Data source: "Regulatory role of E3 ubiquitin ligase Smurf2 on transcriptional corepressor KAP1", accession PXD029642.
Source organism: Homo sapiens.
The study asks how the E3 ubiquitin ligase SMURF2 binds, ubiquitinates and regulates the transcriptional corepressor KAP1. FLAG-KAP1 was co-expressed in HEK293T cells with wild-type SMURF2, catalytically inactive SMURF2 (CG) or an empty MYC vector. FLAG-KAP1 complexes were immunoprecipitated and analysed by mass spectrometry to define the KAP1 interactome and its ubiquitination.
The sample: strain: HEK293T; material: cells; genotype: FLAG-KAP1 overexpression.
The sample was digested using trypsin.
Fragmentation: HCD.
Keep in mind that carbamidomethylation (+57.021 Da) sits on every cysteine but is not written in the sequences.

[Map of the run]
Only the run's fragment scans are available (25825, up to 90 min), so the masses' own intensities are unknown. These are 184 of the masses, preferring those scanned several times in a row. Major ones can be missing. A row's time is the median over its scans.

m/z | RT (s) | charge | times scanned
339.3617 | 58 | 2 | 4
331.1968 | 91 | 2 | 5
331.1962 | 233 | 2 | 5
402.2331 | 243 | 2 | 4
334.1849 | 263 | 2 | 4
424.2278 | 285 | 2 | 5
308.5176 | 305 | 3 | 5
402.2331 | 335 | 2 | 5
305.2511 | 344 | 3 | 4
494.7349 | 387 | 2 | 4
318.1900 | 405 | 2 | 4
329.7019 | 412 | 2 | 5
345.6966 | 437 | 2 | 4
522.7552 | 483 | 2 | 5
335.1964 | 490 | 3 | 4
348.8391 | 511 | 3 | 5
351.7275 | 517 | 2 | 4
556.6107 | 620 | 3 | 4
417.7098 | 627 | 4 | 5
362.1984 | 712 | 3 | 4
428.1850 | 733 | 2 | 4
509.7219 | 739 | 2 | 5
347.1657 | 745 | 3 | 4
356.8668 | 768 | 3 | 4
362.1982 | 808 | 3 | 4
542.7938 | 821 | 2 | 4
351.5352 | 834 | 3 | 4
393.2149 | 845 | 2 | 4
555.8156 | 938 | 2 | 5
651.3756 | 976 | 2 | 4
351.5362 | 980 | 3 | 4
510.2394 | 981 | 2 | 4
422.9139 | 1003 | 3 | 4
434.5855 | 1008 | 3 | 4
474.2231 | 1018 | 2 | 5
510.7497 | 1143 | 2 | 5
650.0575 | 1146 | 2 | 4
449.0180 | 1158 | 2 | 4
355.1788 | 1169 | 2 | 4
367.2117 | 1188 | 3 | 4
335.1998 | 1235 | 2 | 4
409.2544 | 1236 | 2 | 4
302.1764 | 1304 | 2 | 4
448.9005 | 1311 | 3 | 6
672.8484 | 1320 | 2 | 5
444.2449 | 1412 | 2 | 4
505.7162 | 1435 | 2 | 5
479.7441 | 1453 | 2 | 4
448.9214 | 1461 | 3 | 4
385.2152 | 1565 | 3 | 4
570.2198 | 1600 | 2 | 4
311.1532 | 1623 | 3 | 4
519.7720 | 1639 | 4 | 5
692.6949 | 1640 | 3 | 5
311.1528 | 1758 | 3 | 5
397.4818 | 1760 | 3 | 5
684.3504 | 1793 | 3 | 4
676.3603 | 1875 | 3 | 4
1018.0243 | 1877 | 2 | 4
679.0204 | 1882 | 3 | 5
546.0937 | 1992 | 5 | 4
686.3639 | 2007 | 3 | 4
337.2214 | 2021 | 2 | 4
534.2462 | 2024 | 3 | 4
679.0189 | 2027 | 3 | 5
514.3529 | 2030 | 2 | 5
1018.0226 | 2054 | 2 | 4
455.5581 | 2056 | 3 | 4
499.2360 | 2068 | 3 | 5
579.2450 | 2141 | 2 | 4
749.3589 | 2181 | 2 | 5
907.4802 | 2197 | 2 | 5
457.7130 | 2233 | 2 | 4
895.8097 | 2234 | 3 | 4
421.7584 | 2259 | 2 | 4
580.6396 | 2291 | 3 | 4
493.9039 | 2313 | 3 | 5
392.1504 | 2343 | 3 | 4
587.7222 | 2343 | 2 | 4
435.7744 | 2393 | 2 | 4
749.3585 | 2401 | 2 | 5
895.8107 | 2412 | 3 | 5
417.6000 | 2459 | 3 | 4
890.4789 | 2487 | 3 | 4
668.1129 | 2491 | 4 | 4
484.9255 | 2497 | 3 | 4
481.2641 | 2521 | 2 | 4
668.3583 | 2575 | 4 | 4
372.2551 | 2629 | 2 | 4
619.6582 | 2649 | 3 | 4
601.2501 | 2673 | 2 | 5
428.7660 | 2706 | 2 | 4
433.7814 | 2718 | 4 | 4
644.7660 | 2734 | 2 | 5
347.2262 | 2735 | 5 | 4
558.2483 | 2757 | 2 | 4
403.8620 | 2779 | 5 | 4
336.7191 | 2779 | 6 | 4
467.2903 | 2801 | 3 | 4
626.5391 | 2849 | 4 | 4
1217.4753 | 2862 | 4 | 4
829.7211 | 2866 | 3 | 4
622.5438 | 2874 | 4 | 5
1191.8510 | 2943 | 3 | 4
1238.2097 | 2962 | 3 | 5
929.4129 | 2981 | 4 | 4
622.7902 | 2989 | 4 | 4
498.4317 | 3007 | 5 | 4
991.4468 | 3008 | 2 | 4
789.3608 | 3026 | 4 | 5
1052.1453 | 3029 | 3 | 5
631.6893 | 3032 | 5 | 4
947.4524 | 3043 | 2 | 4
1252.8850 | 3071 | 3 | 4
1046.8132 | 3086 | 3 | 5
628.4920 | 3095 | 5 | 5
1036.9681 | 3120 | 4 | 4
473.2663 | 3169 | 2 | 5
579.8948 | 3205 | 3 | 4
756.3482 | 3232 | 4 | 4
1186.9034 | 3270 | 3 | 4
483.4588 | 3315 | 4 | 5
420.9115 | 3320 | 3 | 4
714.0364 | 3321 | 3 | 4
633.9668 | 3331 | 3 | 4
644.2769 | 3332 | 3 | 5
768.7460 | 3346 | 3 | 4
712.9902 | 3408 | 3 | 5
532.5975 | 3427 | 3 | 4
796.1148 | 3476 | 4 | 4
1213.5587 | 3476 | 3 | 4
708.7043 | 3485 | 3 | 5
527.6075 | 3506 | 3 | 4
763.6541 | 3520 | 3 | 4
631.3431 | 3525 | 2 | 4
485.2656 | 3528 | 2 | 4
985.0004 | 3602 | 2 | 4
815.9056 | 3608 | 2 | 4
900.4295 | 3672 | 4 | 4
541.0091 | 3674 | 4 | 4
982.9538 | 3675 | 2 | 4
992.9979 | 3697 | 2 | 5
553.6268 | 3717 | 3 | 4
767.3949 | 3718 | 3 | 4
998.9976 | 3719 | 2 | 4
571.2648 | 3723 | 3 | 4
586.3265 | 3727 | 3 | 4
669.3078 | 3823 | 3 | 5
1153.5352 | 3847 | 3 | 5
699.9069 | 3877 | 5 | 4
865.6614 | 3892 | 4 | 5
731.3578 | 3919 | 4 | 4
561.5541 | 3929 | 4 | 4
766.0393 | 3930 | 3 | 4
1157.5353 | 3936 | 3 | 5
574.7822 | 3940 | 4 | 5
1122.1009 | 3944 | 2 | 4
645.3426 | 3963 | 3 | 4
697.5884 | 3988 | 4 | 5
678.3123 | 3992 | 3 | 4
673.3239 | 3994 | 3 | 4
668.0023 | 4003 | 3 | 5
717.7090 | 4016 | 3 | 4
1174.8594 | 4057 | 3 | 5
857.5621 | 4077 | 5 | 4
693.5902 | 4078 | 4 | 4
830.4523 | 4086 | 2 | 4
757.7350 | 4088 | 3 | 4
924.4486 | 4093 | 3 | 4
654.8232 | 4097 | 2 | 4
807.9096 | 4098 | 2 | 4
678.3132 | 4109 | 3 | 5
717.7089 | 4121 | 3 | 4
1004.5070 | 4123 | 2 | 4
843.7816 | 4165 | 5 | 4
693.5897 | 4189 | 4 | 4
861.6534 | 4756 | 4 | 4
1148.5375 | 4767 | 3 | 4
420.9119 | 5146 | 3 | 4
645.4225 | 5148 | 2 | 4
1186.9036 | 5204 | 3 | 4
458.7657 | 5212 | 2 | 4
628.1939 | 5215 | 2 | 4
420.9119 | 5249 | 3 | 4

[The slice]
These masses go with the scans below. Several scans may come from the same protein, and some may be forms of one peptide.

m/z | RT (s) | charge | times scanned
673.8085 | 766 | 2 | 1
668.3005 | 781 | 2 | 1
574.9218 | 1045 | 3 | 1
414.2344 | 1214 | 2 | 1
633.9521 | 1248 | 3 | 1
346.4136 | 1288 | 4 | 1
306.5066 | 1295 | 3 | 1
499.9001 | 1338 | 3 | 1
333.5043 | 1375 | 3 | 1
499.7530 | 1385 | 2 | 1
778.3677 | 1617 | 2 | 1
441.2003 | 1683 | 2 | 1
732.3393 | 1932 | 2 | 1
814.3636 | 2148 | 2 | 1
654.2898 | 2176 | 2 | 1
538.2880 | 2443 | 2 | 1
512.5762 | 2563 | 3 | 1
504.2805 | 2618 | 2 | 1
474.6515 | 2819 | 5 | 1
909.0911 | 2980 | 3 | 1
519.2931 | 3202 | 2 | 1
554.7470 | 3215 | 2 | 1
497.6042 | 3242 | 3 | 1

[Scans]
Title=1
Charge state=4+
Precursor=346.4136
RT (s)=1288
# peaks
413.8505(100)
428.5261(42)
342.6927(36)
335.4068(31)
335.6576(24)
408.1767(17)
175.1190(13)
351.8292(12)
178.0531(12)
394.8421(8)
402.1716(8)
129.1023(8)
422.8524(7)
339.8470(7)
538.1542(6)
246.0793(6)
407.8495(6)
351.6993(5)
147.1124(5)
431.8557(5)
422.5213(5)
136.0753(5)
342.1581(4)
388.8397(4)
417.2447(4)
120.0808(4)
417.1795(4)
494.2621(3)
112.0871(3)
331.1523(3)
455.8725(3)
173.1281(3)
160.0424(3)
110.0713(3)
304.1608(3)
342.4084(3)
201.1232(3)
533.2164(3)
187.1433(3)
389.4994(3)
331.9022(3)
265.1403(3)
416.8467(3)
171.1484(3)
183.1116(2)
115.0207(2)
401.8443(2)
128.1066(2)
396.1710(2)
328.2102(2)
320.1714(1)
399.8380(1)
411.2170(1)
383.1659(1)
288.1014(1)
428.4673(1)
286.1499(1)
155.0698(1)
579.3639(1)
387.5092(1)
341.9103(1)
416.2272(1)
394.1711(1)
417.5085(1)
Identified fragments: nothing assigned
Candidate: none found

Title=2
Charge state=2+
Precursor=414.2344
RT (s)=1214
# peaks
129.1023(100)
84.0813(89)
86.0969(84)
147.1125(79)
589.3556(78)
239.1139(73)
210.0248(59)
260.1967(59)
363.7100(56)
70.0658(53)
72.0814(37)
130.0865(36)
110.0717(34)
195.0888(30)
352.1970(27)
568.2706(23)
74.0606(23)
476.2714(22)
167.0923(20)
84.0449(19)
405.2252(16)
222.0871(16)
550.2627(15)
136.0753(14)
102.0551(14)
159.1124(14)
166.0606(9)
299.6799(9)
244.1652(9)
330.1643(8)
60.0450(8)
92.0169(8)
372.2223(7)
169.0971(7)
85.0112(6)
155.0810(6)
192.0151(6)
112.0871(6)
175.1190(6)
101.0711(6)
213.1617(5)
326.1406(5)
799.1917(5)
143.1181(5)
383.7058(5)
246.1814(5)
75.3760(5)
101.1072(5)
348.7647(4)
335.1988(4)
Identified fragments: 60.0450: imm. S, 74.0606: a(1), 84.0449: imm. E-H2O, 84.0813: imm. K-NH3, 86.0969: imm. L/I, 101.1072: imm. K, 102.0551: imm. E, 110.0717: imm. H, 129.1023: y(1)-H2O, 130.0865: y(1)-NH3, 147.1125: y(1), 239.1139: b(2), 260.1967: y(2), 330.1643: internal-LSE, 352.1970: b(3), 363.7100: y(6)++, 405.2252: p-H2O++, 476.2714: y(4), 550.2627: b(5)-H2O, 568.2706: b(5), 589.3556: y(5)
Candidate: THLSEIK (99%)
From: Zinc finger protein 551 (ZNF551, Q7Z340)

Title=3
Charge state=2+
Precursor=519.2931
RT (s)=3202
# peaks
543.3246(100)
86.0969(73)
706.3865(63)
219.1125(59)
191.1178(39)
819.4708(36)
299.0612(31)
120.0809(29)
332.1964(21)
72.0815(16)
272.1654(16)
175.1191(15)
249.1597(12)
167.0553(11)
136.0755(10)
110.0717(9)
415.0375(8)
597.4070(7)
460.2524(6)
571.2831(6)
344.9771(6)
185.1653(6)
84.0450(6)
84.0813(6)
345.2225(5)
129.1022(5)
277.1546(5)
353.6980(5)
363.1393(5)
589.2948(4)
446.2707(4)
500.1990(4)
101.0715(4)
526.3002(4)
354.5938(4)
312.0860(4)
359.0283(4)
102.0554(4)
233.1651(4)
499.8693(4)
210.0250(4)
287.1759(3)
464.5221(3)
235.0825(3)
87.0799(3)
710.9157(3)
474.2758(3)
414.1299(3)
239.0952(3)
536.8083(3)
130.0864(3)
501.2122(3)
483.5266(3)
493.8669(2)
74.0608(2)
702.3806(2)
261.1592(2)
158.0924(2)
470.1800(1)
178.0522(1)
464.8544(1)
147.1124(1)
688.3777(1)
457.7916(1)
Identified fragments: 86.0969: imm. L/I, 120.0809: imm. F, 136.0755: imm. Y, 158.0924: y(1)-NH3, 175.1191: y(1), 191.1178: a(2), 219.1125: b(2), 233.1651: internal-FI-CO, 249.1597: internal-IY-CO, 261.1592: internal-FI, 272.1654: y(5)++, 277.1546: internal-IY, 332.1964: b(3), 353.6980: y(6)++, 446.2707: y(4), 526.3002: y(5)-NH3, 543.3246: y(5), 688.3777: y(6)-H2O, 706.3865: y(6), 819.4708: y(7)
Candidate: AFIYPSALR (99%)
From: Zinc finger protein 699 (ZNF699, Q32M78)

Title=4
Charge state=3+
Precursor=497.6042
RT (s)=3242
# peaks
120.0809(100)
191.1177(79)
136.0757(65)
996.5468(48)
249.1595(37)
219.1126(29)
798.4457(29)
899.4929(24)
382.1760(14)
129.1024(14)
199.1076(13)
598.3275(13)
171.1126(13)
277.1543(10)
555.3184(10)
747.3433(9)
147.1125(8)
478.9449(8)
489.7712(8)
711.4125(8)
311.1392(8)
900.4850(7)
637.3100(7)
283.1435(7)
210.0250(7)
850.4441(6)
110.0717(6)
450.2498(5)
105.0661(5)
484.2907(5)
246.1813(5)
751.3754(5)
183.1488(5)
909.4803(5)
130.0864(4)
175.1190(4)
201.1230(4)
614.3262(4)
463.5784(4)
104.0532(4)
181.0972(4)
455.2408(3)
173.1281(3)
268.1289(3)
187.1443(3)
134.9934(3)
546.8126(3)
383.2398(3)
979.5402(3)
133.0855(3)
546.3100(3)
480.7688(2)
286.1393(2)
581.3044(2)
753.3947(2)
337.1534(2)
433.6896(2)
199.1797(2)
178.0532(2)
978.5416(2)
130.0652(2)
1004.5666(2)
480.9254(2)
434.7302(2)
Identified fragments: 110.0717: imm. H, 120.0809: imm. F, 129.1024: y(1)-H2O, 130.0864: y(1)-NH3, 136.0757: imm. Y, 147.1125: y(1), 171.1126: internal-PT-CO, 173.1281: internal-SL-CO, 181.0972: internal-PT-H2O, 191.1177: a(2), 199.1076: internal-PT, 201.1230: internal-SL, 219.1126: b(2), 246.1813: y(2), 249.1595: internal-YL-CO, 268.1289: internal-PTS-H2O, 277.1543: internal-YL, 283.1435: internal-FY-CO, 286.1393: internal-PTS, 311.1392: internal-FY, 382.1760: b(3), 383.2398: y(3), 450.2498: y(8)++, 484.2907: y(4), 489.7712: y(9)-H2O++, 546.3100: y(10)-H2O++, 546.8126: y(10)-H2O++ iso1, 555.3184: y(10)++, 581.3044: y(5)-NH3, 598.3275: y(5), 711.4125: y(6), 798.4457: y(7), 899.4929: y(8), 978.5416: y(9)-H2O, 996.5468: y(9)
Candidate: AFYLPTSLNTHVK (99%)
From: Zinc finger protein 699 (ZNF699, Q32M78)

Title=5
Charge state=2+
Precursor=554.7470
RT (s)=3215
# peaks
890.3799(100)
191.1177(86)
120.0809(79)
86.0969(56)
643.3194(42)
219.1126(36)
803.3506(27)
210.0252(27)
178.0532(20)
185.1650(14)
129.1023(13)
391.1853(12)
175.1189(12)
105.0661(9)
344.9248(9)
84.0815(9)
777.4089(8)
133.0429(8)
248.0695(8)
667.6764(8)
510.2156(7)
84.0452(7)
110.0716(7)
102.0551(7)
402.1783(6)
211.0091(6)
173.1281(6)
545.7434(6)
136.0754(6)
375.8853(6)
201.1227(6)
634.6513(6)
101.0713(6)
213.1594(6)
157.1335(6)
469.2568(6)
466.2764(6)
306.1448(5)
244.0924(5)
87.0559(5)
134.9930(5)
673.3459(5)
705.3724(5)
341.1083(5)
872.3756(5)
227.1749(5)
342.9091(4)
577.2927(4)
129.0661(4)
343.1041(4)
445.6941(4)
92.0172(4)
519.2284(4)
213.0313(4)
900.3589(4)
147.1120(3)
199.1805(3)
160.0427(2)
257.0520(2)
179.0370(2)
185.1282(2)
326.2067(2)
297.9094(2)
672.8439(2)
Identified fragments: 120.0809: imm. F, 133.0429: imm. C(cam), 175.1189: y(1), 191.1177: a(2), 219.1126: b(2), 248.0695: internal-SC, 306.1448: b(3), 402.1783: y(6)++, 445.6941: y(7)++, 469.2568: y(3), 519.2284: y(8)++, 545.7434: p-H2O++, 643.3194: y(5), 803.3506: y(6), 872.3756: y(7)-H2O, 890.3799: y(7)
Candidate: AFSCSSFFR (99%)
From: Zinc finger protein 699 (ZNF699, Q32M78)

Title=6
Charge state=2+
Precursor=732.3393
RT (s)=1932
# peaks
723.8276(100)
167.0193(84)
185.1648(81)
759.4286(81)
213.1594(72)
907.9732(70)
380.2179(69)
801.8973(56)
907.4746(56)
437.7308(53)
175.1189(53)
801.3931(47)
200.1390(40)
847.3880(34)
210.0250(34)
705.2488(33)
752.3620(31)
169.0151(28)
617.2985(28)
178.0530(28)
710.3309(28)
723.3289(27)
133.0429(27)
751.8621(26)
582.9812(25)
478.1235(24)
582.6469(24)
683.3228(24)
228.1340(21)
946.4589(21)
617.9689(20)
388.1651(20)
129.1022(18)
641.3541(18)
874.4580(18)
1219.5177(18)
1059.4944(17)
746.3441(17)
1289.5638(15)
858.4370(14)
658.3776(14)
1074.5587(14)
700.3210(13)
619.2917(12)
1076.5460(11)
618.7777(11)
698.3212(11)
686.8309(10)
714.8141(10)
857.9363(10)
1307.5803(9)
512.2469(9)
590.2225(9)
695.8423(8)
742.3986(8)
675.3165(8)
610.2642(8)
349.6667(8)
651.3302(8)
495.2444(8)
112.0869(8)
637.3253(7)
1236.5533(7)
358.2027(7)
Identified fragments: 112.0869: imm. R-NH3, 133.0429: imm. C(cam), 175.1189: y(1), 200.1390: a(2), 228.1340: b(2), 380.2179: y(6)++, 388.1651: b(3), 437.7308: y(7)++, 478.1235: internal-CSDD, 495.2444: y(8)++, 590.2225: b(5), 610.2642: y(10)-NH3++, 618.7777: y(10)++, 641.3541: y(5)-NH3, 658.3776: y(5), 675.3165: y(11)++, 705.2488: b(6), 723.3289: p-H2O++, 723.8276: p-NH3++, 742.3986: y(6)-NH3, 759.4286: y(6), 874.4580: y(7), 1059.4944: y(9)-NH3, 1219.5177: y(10)-NH3, 1236.5533: y(10), 1289.5638: b(11)
Candidate: NLCSDDTPMVRR (99%)
From: Serine/threonine-protein phosphatase 2A 65 kDa regulatory subunit A alpha isoform (PPP2R1A, P30153)

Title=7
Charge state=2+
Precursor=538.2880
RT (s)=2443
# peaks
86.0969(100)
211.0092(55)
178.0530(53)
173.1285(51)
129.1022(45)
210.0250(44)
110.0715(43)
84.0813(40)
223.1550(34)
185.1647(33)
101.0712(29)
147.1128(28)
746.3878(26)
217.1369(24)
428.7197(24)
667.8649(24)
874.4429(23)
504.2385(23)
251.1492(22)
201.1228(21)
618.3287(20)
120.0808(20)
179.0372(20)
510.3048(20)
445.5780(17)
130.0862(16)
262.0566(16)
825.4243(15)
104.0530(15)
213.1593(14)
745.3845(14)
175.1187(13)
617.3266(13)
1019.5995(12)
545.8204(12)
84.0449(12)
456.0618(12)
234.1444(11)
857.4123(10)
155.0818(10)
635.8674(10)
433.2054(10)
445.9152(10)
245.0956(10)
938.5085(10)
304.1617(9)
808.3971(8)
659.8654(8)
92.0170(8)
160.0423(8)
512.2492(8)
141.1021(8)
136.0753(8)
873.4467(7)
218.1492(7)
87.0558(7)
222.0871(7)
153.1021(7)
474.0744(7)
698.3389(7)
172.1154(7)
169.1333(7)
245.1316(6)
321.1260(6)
Identified fragments: 84.0449: imm. Q-NH3, 84.0813: imm. K-NH3, 86.0969: imm. L/I, 87.0558: imm. N, 101.0712: imm. Q, 110.0715: imm. H, 120.0808: imm. F, 129.1022: y(1)-H2O, 130.0862: y(1)-NH3, 147.1128: y(1), 201.1228: y(2)-NH3, 218.1492: y(2), 223.1550: a(2), 251.1492: b(2), 808.3971: y(7)-NH3, 825.4243: y(7), 938.5085: y(8)
Candidate: HIQAFFNAK (99%)
From: Zinc finger protein 551 (ZNF551, Q7Z340)

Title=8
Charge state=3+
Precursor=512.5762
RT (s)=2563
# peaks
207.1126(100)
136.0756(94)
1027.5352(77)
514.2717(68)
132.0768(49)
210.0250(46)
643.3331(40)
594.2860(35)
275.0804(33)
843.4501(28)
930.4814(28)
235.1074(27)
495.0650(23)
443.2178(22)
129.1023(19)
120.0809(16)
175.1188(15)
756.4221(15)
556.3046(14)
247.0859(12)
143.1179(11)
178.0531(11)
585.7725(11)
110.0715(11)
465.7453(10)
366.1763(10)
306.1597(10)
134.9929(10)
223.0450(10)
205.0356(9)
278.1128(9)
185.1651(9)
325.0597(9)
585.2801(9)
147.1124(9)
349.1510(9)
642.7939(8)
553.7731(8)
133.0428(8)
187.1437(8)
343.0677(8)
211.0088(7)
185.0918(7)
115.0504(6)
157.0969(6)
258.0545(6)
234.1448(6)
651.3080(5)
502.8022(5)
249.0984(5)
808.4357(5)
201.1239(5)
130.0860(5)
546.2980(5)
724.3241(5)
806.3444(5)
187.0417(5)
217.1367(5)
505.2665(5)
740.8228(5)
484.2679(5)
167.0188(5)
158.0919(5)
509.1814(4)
Identified fragments: 110.0715: imm. H, 133.0428: imm. C(cam), 136.0756: imm. Y, 157.0969: internal-PS-CO, 158.0919: y(1)-NH3, 175.1188: y(1), 185.0918: internal-PS, 201.1239: internal-SL, 207.1126: a(2), 235.1074: b(2), 247.0859: internal-NC-CO, 275.0804: internal-NC, 278.1128: internal-YN, 306.1597: y(2), 349.1510: b(3), 443.2178: y(3), 465.7453: y(8)++, 505.2665: y(9)-H2O++, 509.1814: b(4), 514.2717: y(9)++, 556.3046: y(4), 585.2801: y(10)-H2O++, 585.7725: y(10)-NH3++, 594.2860: y(10)++, 642.7939: y(11)-NH3++, 643.3331: y(5), 651.3080: y(11)++, 724.3241: y(12)-NH3++, 756.4221: y(6), 843.4501: y(7), 930.4814: y(8), 1027.5352: y(9)
Candidate: AYNCPSSLSIHMR (99%)
From: Zinc finger protein 699 (ZNF699, Q32M78)

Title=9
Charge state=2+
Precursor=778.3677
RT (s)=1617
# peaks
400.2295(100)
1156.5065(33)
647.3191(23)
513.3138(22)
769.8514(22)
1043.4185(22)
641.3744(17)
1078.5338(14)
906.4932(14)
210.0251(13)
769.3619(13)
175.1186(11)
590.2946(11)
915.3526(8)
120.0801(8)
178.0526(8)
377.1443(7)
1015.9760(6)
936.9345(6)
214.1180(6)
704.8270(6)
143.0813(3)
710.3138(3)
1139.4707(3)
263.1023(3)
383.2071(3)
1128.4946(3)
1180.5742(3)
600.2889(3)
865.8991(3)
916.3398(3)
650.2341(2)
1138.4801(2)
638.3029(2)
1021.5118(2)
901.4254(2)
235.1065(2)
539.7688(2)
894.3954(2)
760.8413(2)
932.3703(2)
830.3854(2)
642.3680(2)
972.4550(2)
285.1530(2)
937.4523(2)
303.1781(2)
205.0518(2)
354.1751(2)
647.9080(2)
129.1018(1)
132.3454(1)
Identified fragments: 120.0801: imm. F, 175.1186: y(1), 235.1065: a(2), 263.1023: b(2), 303.1781: y(2), 377.1443: b(3), 383.2071: y(3)-NH3, 400.2295: y(3), 513.3138: y(4), 539.7688: y(9)++, 590.2946: y(10)++, 638.3029: y(11)-H2O++, 641.3744: y(5), 647.3191: y(11)++, 650.2341: b(6), 704.8270: y(12)++, 769.3619: p-H2O++, 769.8514: p-NH3++, 906.4932: y(7), 915.3526: b(8), 1021.5118: y(8), 1043.4185: b(9), 1078.5338: y(9), 1138.4801: b(10)-H2O, 1139.4707: b(10)-NH3, 1156.5065: b(10)
Candidate: FDNTGDQHQIPQR (99%)
From: Zinc finger protein 77 (ZNF77, Q15935)

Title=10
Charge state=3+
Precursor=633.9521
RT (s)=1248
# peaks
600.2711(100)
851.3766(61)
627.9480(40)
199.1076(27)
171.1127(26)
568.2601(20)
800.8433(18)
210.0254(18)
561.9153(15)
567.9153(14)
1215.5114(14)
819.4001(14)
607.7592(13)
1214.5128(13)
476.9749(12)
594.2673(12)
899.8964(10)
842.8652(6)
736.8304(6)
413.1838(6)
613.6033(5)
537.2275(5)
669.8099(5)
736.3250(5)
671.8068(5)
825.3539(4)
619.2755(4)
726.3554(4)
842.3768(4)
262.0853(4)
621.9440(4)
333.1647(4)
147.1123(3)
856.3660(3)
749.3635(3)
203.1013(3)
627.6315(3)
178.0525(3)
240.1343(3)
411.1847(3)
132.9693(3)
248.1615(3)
Identified fragments: 147.1123: y(1), 171.1127: a(2), 199.1076: b(2), 248.1615: y(2), 262.0853: internal-CT, 333.1647: y(5)++, 411.1847: b(4)-H2O, 413.1838: y(6)++, 537.2275: y(4), 567.9153: y(13)+++, 600.2711: y(14)+++, 607.7592: y(9)++, 627.9480: p-H2O+++, 671.8068: y(10)++, 736.3250: y(11)++, 736.8304: y(11)++ iso1, 800.8433: y(12)++, 825.3539: y(6), 842.3768: y(13)-H2O++, 842.8652: y(13)-NH3++, 851.3766: y(13)++, 899.8964: y(14)++, 1214.5128: y(9), 1215.5114: y(9) iso1
Candidate: TPTEEKPYECKECTK (99%)
From: Zinc finger protein 699 (ZNF699, Q32M78)

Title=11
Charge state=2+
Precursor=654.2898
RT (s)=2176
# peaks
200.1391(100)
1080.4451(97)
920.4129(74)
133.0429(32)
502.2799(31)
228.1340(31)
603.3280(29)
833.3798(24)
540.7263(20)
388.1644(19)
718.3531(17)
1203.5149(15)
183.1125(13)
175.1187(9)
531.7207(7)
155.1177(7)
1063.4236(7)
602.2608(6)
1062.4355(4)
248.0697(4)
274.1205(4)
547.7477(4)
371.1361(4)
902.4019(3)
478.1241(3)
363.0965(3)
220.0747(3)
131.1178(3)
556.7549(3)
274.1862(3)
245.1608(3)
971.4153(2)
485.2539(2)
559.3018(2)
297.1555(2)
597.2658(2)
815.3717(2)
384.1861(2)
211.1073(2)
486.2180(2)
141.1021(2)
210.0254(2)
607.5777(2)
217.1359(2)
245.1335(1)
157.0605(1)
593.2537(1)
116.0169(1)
Against scan 6, this peptide measures about 156.10 Da lighter. The peaks in common include scan 6's b(2), b(3) and y(1). Moved by the same mass, divided by the ion's charge: scan 6's y(5) to 502.2799 (y(4) here), y(6) to 603.3280 (y(5) here), y(7) to 718.3531 (y(6) here), y(10) to 1080.4451 (y(9) here), y(10)++ to 540.7263 (y(9)++ here).
Identified fragments: 133.0429: imm. C(cam), 175.1187: y(1), 200.1391: a(2), 211.1073: b(2)-NH3, 220.0747: internal-CS-CO, 228.1340: b(2), 248.0697: internal-CS, 274.1205: internal-LC, 274.1862: y(2), 363.0965: internal-CSD, 371.1361: b(3)-NH3, 388.1644: b(3), 478.1241: internal-CSDD, 485.2539: y(4)-NH3, 502.2799: y(4), 531.7207: y(9)-H2O++, 540.7263: y(9)++, 597.2658: y(10)++, 603.3280: y(5), 718.3531: y(6), 815.3717: y(7)-H2O, 833.3798: y(7), 902.4019: y(8)-H2O, 920.4129: y(8), 1062.4355: y(9)-H2O, 1063.4236: y(9)-NH3, 1080.4451: y(9)
Candidate: NLCSDDTPMVR (99%)
From: Serine/threonine-protein phosphatase 2A 65 kDa regulatory subunit A alpha isoform (PPP2R1A, P30153)

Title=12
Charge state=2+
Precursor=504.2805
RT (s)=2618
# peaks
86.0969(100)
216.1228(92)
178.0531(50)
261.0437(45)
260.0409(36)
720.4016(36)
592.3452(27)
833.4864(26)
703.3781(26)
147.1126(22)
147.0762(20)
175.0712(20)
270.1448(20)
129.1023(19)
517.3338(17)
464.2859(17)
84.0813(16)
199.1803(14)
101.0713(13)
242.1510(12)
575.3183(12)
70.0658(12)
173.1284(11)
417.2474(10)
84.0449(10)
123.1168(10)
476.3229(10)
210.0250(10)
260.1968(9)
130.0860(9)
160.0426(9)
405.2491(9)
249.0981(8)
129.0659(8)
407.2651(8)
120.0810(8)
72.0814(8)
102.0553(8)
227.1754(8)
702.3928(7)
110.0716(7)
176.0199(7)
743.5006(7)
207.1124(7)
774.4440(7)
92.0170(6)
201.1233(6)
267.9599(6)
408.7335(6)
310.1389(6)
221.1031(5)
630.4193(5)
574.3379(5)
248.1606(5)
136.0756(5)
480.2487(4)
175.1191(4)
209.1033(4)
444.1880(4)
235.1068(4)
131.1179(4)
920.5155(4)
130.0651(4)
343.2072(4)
Identified fragments: 84.0449: imm. Q-NH3, 84.0813: imm. K-NH3, 86.0969: imm. L/I, 101.0713: imm. Q, 120.0810: imm. F, 129.1023: y(1)-H2O, 130.0860: y(1)-NH3, 147.0762: a(2), 147.1126: y(1), 173.1284: internal-SL-CO, 175.0712: b(2), 201.1233: internal-SL, 242.1510: internal-LQ, 260.1968: y(2), 270.1448: b(3)-H2O, 407.2651: y(3), 408.7335: y(7)-NH3++, 417.2474: y(7)++, 464.2859: y(4), 575.3183: y(5)-NH3, 592.3452: y(5), 703.3781: y(6)-NH3, 720.4016: y(6), 833.4864: y(7), 920.5155: y(8)
Candidate: SSLQQGFLK (99%)
From: Zinc finger protein 561 (ZNF561, Q8N587) (or a close relative)

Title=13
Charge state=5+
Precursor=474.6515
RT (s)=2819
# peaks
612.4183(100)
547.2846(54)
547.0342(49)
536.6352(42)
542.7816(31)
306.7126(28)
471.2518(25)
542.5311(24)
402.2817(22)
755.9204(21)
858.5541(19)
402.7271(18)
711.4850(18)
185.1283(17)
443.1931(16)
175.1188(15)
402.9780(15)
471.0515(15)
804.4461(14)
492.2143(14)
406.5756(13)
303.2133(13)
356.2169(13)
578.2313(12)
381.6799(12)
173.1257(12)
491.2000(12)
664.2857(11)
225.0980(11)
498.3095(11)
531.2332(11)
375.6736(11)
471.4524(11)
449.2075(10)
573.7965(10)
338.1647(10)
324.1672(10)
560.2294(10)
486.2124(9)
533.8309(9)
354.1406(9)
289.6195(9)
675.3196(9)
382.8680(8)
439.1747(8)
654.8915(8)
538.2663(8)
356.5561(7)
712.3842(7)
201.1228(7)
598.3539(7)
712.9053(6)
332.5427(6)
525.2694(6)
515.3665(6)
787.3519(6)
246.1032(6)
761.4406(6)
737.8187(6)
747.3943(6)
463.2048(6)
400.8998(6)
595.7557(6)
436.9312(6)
Identified fragments: 175.1188: y(1), 185.1283: b(2), 201.1228: internal-IS, 225.0980: internal-SH, 303.2133: y(2), 306.7126: y(5)++, 332.5427: y(8)+++, 338.1647: b(6)++, 354.1406: internal-SHE, 381.6799: b(7)++, 402.2817: y(3), 436.9312: y(11)+++, 471.0515: p-H2O^5, 471.2518: p-NH3^5, 471.4524: p-NH3^5 iso1, 491.2000: internal-SHEH, 498.3095: y(8)++, 515.3665: y(4), 531.2332: b(10)++, 533.8309: y(9)++, 536.6352: y(14)+++, 538.2663: b(5), 598.3539: y(10)++, 612.4183: y(5), 654.8915: y(11)++, 675.3196: b(6), 711.4850: y(6), 755.9204: y(13)++, 804.4461: y(14)++, 858.5541: y(7)
Candidate: AISHEHSPSDLEAHFVPLVKR (99%)
From: Serine/threonine-protein phosphatase 2A 65 kDa regulatory subunit A alpha isoform (PPP2R1A, P30153)

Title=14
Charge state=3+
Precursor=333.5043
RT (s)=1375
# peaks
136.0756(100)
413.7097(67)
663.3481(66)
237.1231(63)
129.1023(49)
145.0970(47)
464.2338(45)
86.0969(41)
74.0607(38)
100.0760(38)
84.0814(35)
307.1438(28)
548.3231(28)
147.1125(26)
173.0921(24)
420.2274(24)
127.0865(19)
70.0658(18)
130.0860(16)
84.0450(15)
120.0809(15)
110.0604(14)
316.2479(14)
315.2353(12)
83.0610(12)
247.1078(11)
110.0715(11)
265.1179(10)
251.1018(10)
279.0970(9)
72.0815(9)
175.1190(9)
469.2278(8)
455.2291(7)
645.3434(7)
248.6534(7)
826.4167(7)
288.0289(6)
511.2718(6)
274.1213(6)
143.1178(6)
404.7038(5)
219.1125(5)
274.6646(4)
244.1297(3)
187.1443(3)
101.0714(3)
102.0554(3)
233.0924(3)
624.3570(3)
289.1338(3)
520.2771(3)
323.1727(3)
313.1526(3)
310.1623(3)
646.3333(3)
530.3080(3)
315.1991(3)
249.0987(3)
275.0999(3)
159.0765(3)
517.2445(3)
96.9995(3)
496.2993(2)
Identified fragments: 74.0607: y(1)++, 84.0814: imm. K-NH3, 86.0969: imm. L/I, 129.1023: y(1)-H2O, 130.0860: y(1)-NH3, 136.0756: imm. Y, 145.0970: a(2), 147.1125: y(1), 173.0921: b(2), 237.1231: internal-TY-CO, 244.1297: internal-DK, 247.1078: internal-TY-H2O, 251.1018: internal-YD-CO, 265.1179: internal-TY, 274.1213: internal-LC, 274.6646: y(4)++, 279.0970: internal-YD, 289.1338: y(2)-H2O, 307.1438: y(2), 323.1727: y(5)-H2O++, 404.7038: y(6)-H2O++, 413.7097: y(6)++, 420.2274: y(3), 455.2291: y(7)-H2O++, 464.2338: y(7)++, 517.2445: internal-DKLC, 520.2771: internal-YDKL, 530.3080: y(4)-H2O, 548.3231: y(4), 645.3434: y(5)-H2O, 663.3481: y(5), 826.4167: y(6)
Candidate: ATYDKLCK (99%)
From: Small ribosomal subunit protein eS25 (RPS25, P62851)

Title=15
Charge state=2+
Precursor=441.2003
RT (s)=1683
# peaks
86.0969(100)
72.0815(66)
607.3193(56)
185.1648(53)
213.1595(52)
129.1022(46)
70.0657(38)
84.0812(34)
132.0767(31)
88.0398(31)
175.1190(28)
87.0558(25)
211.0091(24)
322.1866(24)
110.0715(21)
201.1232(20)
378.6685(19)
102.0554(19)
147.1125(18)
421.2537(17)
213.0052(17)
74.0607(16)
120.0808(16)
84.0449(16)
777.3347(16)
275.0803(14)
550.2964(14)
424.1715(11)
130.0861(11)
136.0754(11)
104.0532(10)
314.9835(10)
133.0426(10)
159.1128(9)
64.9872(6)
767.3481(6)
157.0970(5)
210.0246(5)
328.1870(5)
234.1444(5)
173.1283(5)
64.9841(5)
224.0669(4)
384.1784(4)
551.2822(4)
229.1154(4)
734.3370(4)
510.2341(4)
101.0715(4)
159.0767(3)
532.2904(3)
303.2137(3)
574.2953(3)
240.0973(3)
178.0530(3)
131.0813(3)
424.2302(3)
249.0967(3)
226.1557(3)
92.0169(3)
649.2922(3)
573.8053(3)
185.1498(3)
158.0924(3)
Identified fragments: 72.0815: imm. V, 84.0449: imm. E-H2O, 87.0558: a(1), 102.0554: imm. E, 120.0808: imm. F, 133.0426: imm. C(cam), 158.0924: y(1)-NH3, 175.1190: y(1), 275.0803: b(2), 322.1866: y(2), 384.1784: y(6)++, 421.2537: y(3), 532.2904: y(4)-H2O, 550.2964: y(4), 607.3193: y(5), 767.3481: y(6)
Candidate: NCGEVFR (99%)
From: Zinc finger protein 561 (ZNF561, Q8N587)

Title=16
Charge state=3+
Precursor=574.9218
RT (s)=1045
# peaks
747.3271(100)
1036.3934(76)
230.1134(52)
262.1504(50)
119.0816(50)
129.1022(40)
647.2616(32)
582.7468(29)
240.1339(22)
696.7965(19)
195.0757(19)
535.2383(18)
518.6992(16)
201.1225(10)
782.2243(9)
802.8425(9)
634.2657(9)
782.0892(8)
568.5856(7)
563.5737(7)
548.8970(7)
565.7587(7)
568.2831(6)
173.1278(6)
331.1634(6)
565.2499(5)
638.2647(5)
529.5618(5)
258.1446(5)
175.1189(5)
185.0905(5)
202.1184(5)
Identified fragments: 173.1278: internal-TV-CO, 175.1189: y(1), 201.1225: internal-TV, 202.1184: a(2), 230.1134: b(2), 240.1339: internal-EK-H2O, 258.1446: internal-EK, 262.1504: y(2), 331.1634: b(3), 518.6992: y(8)++, 582.7468: y(9)++, 638.2647: y(10)-H2O++, 696.7965: y(11)++, 747.3271: y(12)++, 802.8425: y(13)-NH3++, 1036.3934: y(8)
Candidate: TQTVEKPCNCQDSR (99%)
From: Zinc finger protein 77 (ZNF77, Q15935)

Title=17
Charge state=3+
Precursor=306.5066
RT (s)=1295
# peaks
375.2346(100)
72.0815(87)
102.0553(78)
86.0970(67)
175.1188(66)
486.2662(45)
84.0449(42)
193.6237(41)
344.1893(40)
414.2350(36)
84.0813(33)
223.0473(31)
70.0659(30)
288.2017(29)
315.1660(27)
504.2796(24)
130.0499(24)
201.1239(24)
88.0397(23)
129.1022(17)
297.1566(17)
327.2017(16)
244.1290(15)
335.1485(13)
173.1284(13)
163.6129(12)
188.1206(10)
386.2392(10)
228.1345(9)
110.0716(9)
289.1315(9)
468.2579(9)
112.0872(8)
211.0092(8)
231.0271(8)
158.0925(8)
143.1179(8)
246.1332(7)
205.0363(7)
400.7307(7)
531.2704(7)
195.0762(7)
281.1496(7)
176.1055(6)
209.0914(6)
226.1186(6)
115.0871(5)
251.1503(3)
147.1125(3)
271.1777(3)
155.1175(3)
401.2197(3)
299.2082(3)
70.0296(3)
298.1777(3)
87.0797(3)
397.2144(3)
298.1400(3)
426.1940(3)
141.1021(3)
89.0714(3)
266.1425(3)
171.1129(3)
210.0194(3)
Identified fragments: 72.0815: imm. V, 84.0449: imm. E-H2O, 84.0813: imm. K-NH3, 86.0970: imm. L/I, 88.0397: a(1), 102.0553: imm. E, 112.0872: imm. R-NH3, 143.1179: internal-AV-CO, 158.0925: y(1)-NH3, 171.1129: internal-AV, 173.1284: internal-SL-CO, 175.1188: y(1), 188.1206: y(3)++, 201.1239: internal-SL, 226.1186: b(2)-H2O, 244.1290: b(2), 271.1777: y(2)-NH3, 288.2017: y(2), 297.1566: b(3)-H2O, 298.1400: b(3)-NH3, 299.2082: internal-KAV, 315.1660: b(3), 375.2346: y(3), 386.2392: a(4), 414.2350: b(4), 486.2662: y(4)-H2O, 504.2796: y(4)
Candidate: DKAVESLR (98%)
From: Serine/threonine-protein phosphatase 2A 65 kDa regulatory subunit A alpha isoform (PPP2R1A, P30153) (or a close relative)

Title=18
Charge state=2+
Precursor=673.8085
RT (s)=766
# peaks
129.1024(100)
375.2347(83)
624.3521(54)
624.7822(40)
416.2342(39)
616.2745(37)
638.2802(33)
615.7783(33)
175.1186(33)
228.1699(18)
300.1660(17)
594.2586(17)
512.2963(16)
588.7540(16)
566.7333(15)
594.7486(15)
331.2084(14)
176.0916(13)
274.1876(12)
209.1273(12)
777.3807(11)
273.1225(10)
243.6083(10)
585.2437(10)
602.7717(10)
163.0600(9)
Identified fragments: nothing assigned
Candidate: unidentified

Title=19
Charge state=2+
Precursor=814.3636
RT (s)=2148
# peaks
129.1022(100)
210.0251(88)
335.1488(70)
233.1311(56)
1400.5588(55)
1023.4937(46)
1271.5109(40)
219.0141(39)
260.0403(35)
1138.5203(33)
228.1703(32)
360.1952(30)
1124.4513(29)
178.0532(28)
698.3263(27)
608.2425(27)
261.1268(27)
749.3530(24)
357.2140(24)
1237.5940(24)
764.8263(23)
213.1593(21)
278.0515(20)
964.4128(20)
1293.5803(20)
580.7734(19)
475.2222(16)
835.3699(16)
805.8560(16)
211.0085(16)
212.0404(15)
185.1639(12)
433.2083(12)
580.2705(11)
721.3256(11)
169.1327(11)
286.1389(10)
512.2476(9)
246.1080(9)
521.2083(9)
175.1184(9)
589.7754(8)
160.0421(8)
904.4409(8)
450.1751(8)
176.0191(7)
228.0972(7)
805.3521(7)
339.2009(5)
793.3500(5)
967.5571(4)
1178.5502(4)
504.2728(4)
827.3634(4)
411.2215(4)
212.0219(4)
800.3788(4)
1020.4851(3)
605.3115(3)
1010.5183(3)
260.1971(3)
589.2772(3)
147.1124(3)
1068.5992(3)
Identified fragments: 175.1184: y(1), 228.1703: b(2), 335.1488: y(2), 339.2009: b(3)-H2O, 357.2140: b(3), 450.1751: y(3), 504.2728: b(4), 521.2083: y(4), 580.7734: b(10)-H2O++, 589.7754: b(10)++, 608.2425: y(5), 721.3256: y(6), 764.8263: y(12)++, 793.3500: b(6), 805.3521: p-H2O++, 805.8560: p-NH3++, 835.3699: y(7), 964.4128: y(8), 1020.4851: b(8), 1124.4513: y(9), 1178.5502: b(10), 1271.5109: y(10), 1293.5803: b(11), 1400.5588: y(11)
Candidate: VKEFCENLSADCR (99%)
From: Serine/threonine-protein phosphatase 2A 65 kDa regulatory subunit A alpha isoform (PPP2R1A, P30153)

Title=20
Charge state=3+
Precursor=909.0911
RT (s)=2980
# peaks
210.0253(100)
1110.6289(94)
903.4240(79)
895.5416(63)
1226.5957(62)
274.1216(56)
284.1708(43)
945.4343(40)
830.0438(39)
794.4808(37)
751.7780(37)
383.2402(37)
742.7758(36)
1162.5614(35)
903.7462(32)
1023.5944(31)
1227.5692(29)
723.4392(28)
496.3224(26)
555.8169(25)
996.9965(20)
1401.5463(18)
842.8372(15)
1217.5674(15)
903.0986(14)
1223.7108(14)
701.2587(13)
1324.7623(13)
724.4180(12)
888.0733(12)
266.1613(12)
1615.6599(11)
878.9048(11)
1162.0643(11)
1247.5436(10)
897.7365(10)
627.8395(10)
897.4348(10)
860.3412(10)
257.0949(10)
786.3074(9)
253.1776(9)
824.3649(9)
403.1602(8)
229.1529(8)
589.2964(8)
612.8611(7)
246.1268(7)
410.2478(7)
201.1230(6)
Identified fragments: 201.1230: internal-LS, 246.1268: a(2), 266.1613: y(2)-H2O, 274.1216: b(2), 284.1708: y(2), 383.2402: y(3), 403.1602: b(3), 496.3224: y(4), 555.8169: y(10)++, 701.2587: b(12)++, 723.4392: y(6), 742.7758: b(13)-H2O++, 751.7780: b(13)++, 794.4808: y(7), 842.8372: b(15)-H2O++, 895.5416: y(8), 903.0986: p-H2O+++, 903.4240: p-NH3+++, 996.9965: y(18)++, 1023.5944: y(9), 1110.6289: y(10), 1162.0643: y(21)++, 1217.5674: y(22)-H2O++, 1223.7108: y(11), 1226.5957: y(22)++, 1324.7623: y(12), 1615.6599: b(14)
Candidate: LCESNEGHQCGETLSQTANLLVHK (99%)
From: Zinc finger protein 77 (ZNF77, Q15935)

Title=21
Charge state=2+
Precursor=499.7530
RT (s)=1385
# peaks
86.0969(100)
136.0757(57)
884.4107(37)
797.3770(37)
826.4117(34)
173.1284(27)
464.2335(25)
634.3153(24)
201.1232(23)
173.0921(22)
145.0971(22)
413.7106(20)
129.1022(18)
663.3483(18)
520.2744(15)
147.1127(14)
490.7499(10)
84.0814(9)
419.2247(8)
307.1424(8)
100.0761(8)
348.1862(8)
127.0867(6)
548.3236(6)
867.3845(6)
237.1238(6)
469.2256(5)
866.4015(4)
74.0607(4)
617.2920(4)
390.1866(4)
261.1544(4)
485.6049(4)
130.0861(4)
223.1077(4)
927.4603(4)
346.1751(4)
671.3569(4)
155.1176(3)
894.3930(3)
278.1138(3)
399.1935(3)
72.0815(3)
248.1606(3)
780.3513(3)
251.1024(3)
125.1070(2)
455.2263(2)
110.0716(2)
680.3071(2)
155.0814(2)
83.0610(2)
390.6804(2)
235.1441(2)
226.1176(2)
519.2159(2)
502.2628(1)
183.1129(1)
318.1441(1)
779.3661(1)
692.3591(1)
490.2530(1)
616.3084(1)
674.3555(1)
Same neutral mass as scan 14, at another charge and at about the same time. The peaks in common include that scan's b(2), y(1), y(2), y(4), y(5), y(6), y(6)++ and y(7)++.
Identified fragments: 74.0607: imm. T, 84.0814: imm. K-NH3, 86.0969: imm. L/I, 129.1022: y(1)-H2O, 130.0861: y(1)-NH3, 136.0757: imm. Y, 145.0971: a(2), 147.1127: y(1), 155.0814: b(2)-H2O, 173.0921: b(2), 307.1424: y(2), 318.1441: b(3)-H2O, 413.7106: y(6)++, 455.2263: y(7)-H2O++, 464.2335: y(7)++, 490.7499: p-H2O++, 548.3236: y(4), 663.3483: y(5), 674.3555: b(6)-H2O, 692.3591: b(6), 826.4117: y(6), 927.4603: y(7)
Candidate: ATYDKLCK (95%)
From: Small ribosomal subunit protein eS25 (RPS25, P62851)
Probable co-eluting peptide: LSYNTASNK (2+, m/z 499.25): 201.1232: b(2), 261.1544: y(2), 348.1862: y(3), 419.2247: y(4), 520.2744: y(5), 634.3153: y(6), 797.3770: y(7), 884.4107: y(8)

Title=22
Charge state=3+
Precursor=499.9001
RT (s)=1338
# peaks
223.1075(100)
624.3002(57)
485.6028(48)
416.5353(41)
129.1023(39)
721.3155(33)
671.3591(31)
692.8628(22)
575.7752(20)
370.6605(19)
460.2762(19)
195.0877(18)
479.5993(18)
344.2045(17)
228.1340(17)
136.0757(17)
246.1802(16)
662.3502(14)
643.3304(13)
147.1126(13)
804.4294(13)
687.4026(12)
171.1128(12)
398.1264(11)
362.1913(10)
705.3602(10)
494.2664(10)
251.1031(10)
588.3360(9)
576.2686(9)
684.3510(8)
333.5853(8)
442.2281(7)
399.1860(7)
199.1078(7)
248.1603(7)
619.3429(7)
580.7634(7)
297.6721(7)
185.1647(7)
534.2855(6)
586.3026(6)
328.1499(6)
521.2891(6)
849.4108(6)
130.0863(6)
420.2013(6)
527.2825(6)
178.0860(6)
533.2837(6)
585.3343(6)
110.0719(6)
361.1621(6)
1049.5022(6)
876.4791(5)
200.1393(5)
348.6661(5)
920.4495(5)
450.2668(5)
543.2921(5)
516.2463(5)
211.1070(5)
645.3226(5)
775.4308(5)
Identified fragments: 129.1023: y(1)-H2O, 130.0863: y(1)-NH3, 136.0757: imm. Y, 147.1126: y(1), 223.1075: a(2), 248.1603: y(2), 251.1031: b(2), 328.1499: internal-PTE, 361.1621: y(6)++, 399.1860: internal-PTEA, 416.5353: y(11)+++, 442.2281: internal-KPSE, 516.2463: y(9)-H2O++, 527.2825: internal-PTEAK, 575.7752: y(10)++, 624.3002: y(11)++, 721.3155: y(6), 849.4108: y(7), 920.4495: y(8), 1049.5022: y(9)
Candidate: SYPTEAKPSECTK (99%)
From: Zinc finger protein 77 (ZNF77, Q15935)

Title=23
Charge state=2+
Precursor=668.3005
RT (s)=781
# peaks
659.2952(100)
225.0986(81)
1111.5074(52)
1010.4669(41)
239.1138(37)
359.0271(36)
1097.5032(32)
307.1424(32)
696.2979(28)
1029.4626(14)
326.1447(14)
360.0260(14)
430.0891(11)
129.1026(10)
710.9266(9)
Identified fragments: 129.1026: y(1)-H2O, 225.0986: b(2), 239.1138: internal-HT, 307.1424: y(2), 326.1447: b(3), 659.2952: p-H2O++, 696.2979: y(5), 1010.4669: y(8), 1029.4626: b(9), 1111.5074: y(9)
Candidate: SHTGEKPYECK (80%)

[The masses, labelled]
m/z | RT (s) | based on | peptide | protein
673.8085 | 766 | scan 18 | unassigned | -
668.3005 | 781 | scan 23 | SHTGEKPYECK (uncertain) | -
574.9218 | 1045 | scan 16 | TQTVEKPCNCQDSR | ZNF77
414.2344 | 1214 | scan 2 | THLSEIK | ZNF551
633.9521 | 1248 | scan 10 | TPTEEKPYECKECTK | ZNF699
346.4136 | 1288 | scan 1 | unassigned | -
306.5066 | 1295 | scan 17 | DKAVESLR | PPP2R1A (or a close relative)
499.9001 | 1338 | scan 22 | SYPTEAKPSECTK | ZNF77
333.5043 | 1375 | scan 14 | ATYDKLCK | RPS25
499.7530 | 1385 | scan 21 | ATYDKLCK | RPS25
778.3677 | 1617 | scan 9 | FDNTGDQHQIPQR | ZNF77
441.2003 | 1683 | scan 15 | NCGEVFR | ZNF561
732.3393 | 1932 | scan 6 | NLCSDDTPMVRR | PPP2R1A
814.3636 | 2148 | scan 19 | VKEFCENLSADCR | PPP2R1A
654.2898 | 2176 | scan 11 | NLCSDDTPMVR | PPP2R1A
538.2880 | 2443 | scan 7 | HIQAFFNAK | ZNF551
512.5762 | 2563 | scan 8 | AYNCPSSLSIHMR | ZNF699
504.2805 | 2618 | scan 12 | SSLQQGFLK | ZNF561 (or a close relative)
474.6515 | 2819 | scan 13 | AISHEHSPSDLEAHFVPLVKR | PPP2R1A
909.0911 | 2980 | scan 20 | LCESNEGHQCGETLSQTANLLVHK | ZNF77
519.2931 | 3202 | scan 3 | AFIYPSALR | ZNF699
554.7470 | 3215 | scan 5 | AFSCSSFFR | ZNF699
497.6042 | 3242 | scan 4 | AFYLPTSLNTHVK | ZNF699

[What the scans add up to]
- Scans 2 and 7: 2 peptides of Zinc finger protein 551 (ZNF551, Q7Z340). These scans cover residues 101-107 and 212-220 of its 670 residues.
- Scans 3, 4, 5, 8 and 10: 5 peptides of Zinc finger protein 699 (ZNF699, Q32M78). These scans cover residues 244-267, 399-411, 427-439 and 539-547 of its 642 residues.
- Scans 6, 11, 13, 17 and 19: 5 peptides of Serine/threonine-protein phosphatase 2A 65 kDa regulatory subunit A alpha isoform (PPP2R1A, P30153). These scans cover residues 106-134, 172-183 and 306-318 of its 589 residues. 1 of the peptides could also come from a close relative.
- Scans 9, 16, 20 and 22: 4 peptides of Zinc finger protein 77 (ZNF77, Q15935). These scans cover residues 89-101, 110-146 and 183-196 of its 545 residues.
- Scans 12 and 15: 2 peptides of Zinc finger protein 561 (ZNF561, Q8N587). These scans cover residues 91-99 and 122-128 of its 486 residues. 1 of the peptides could also come from a close relative.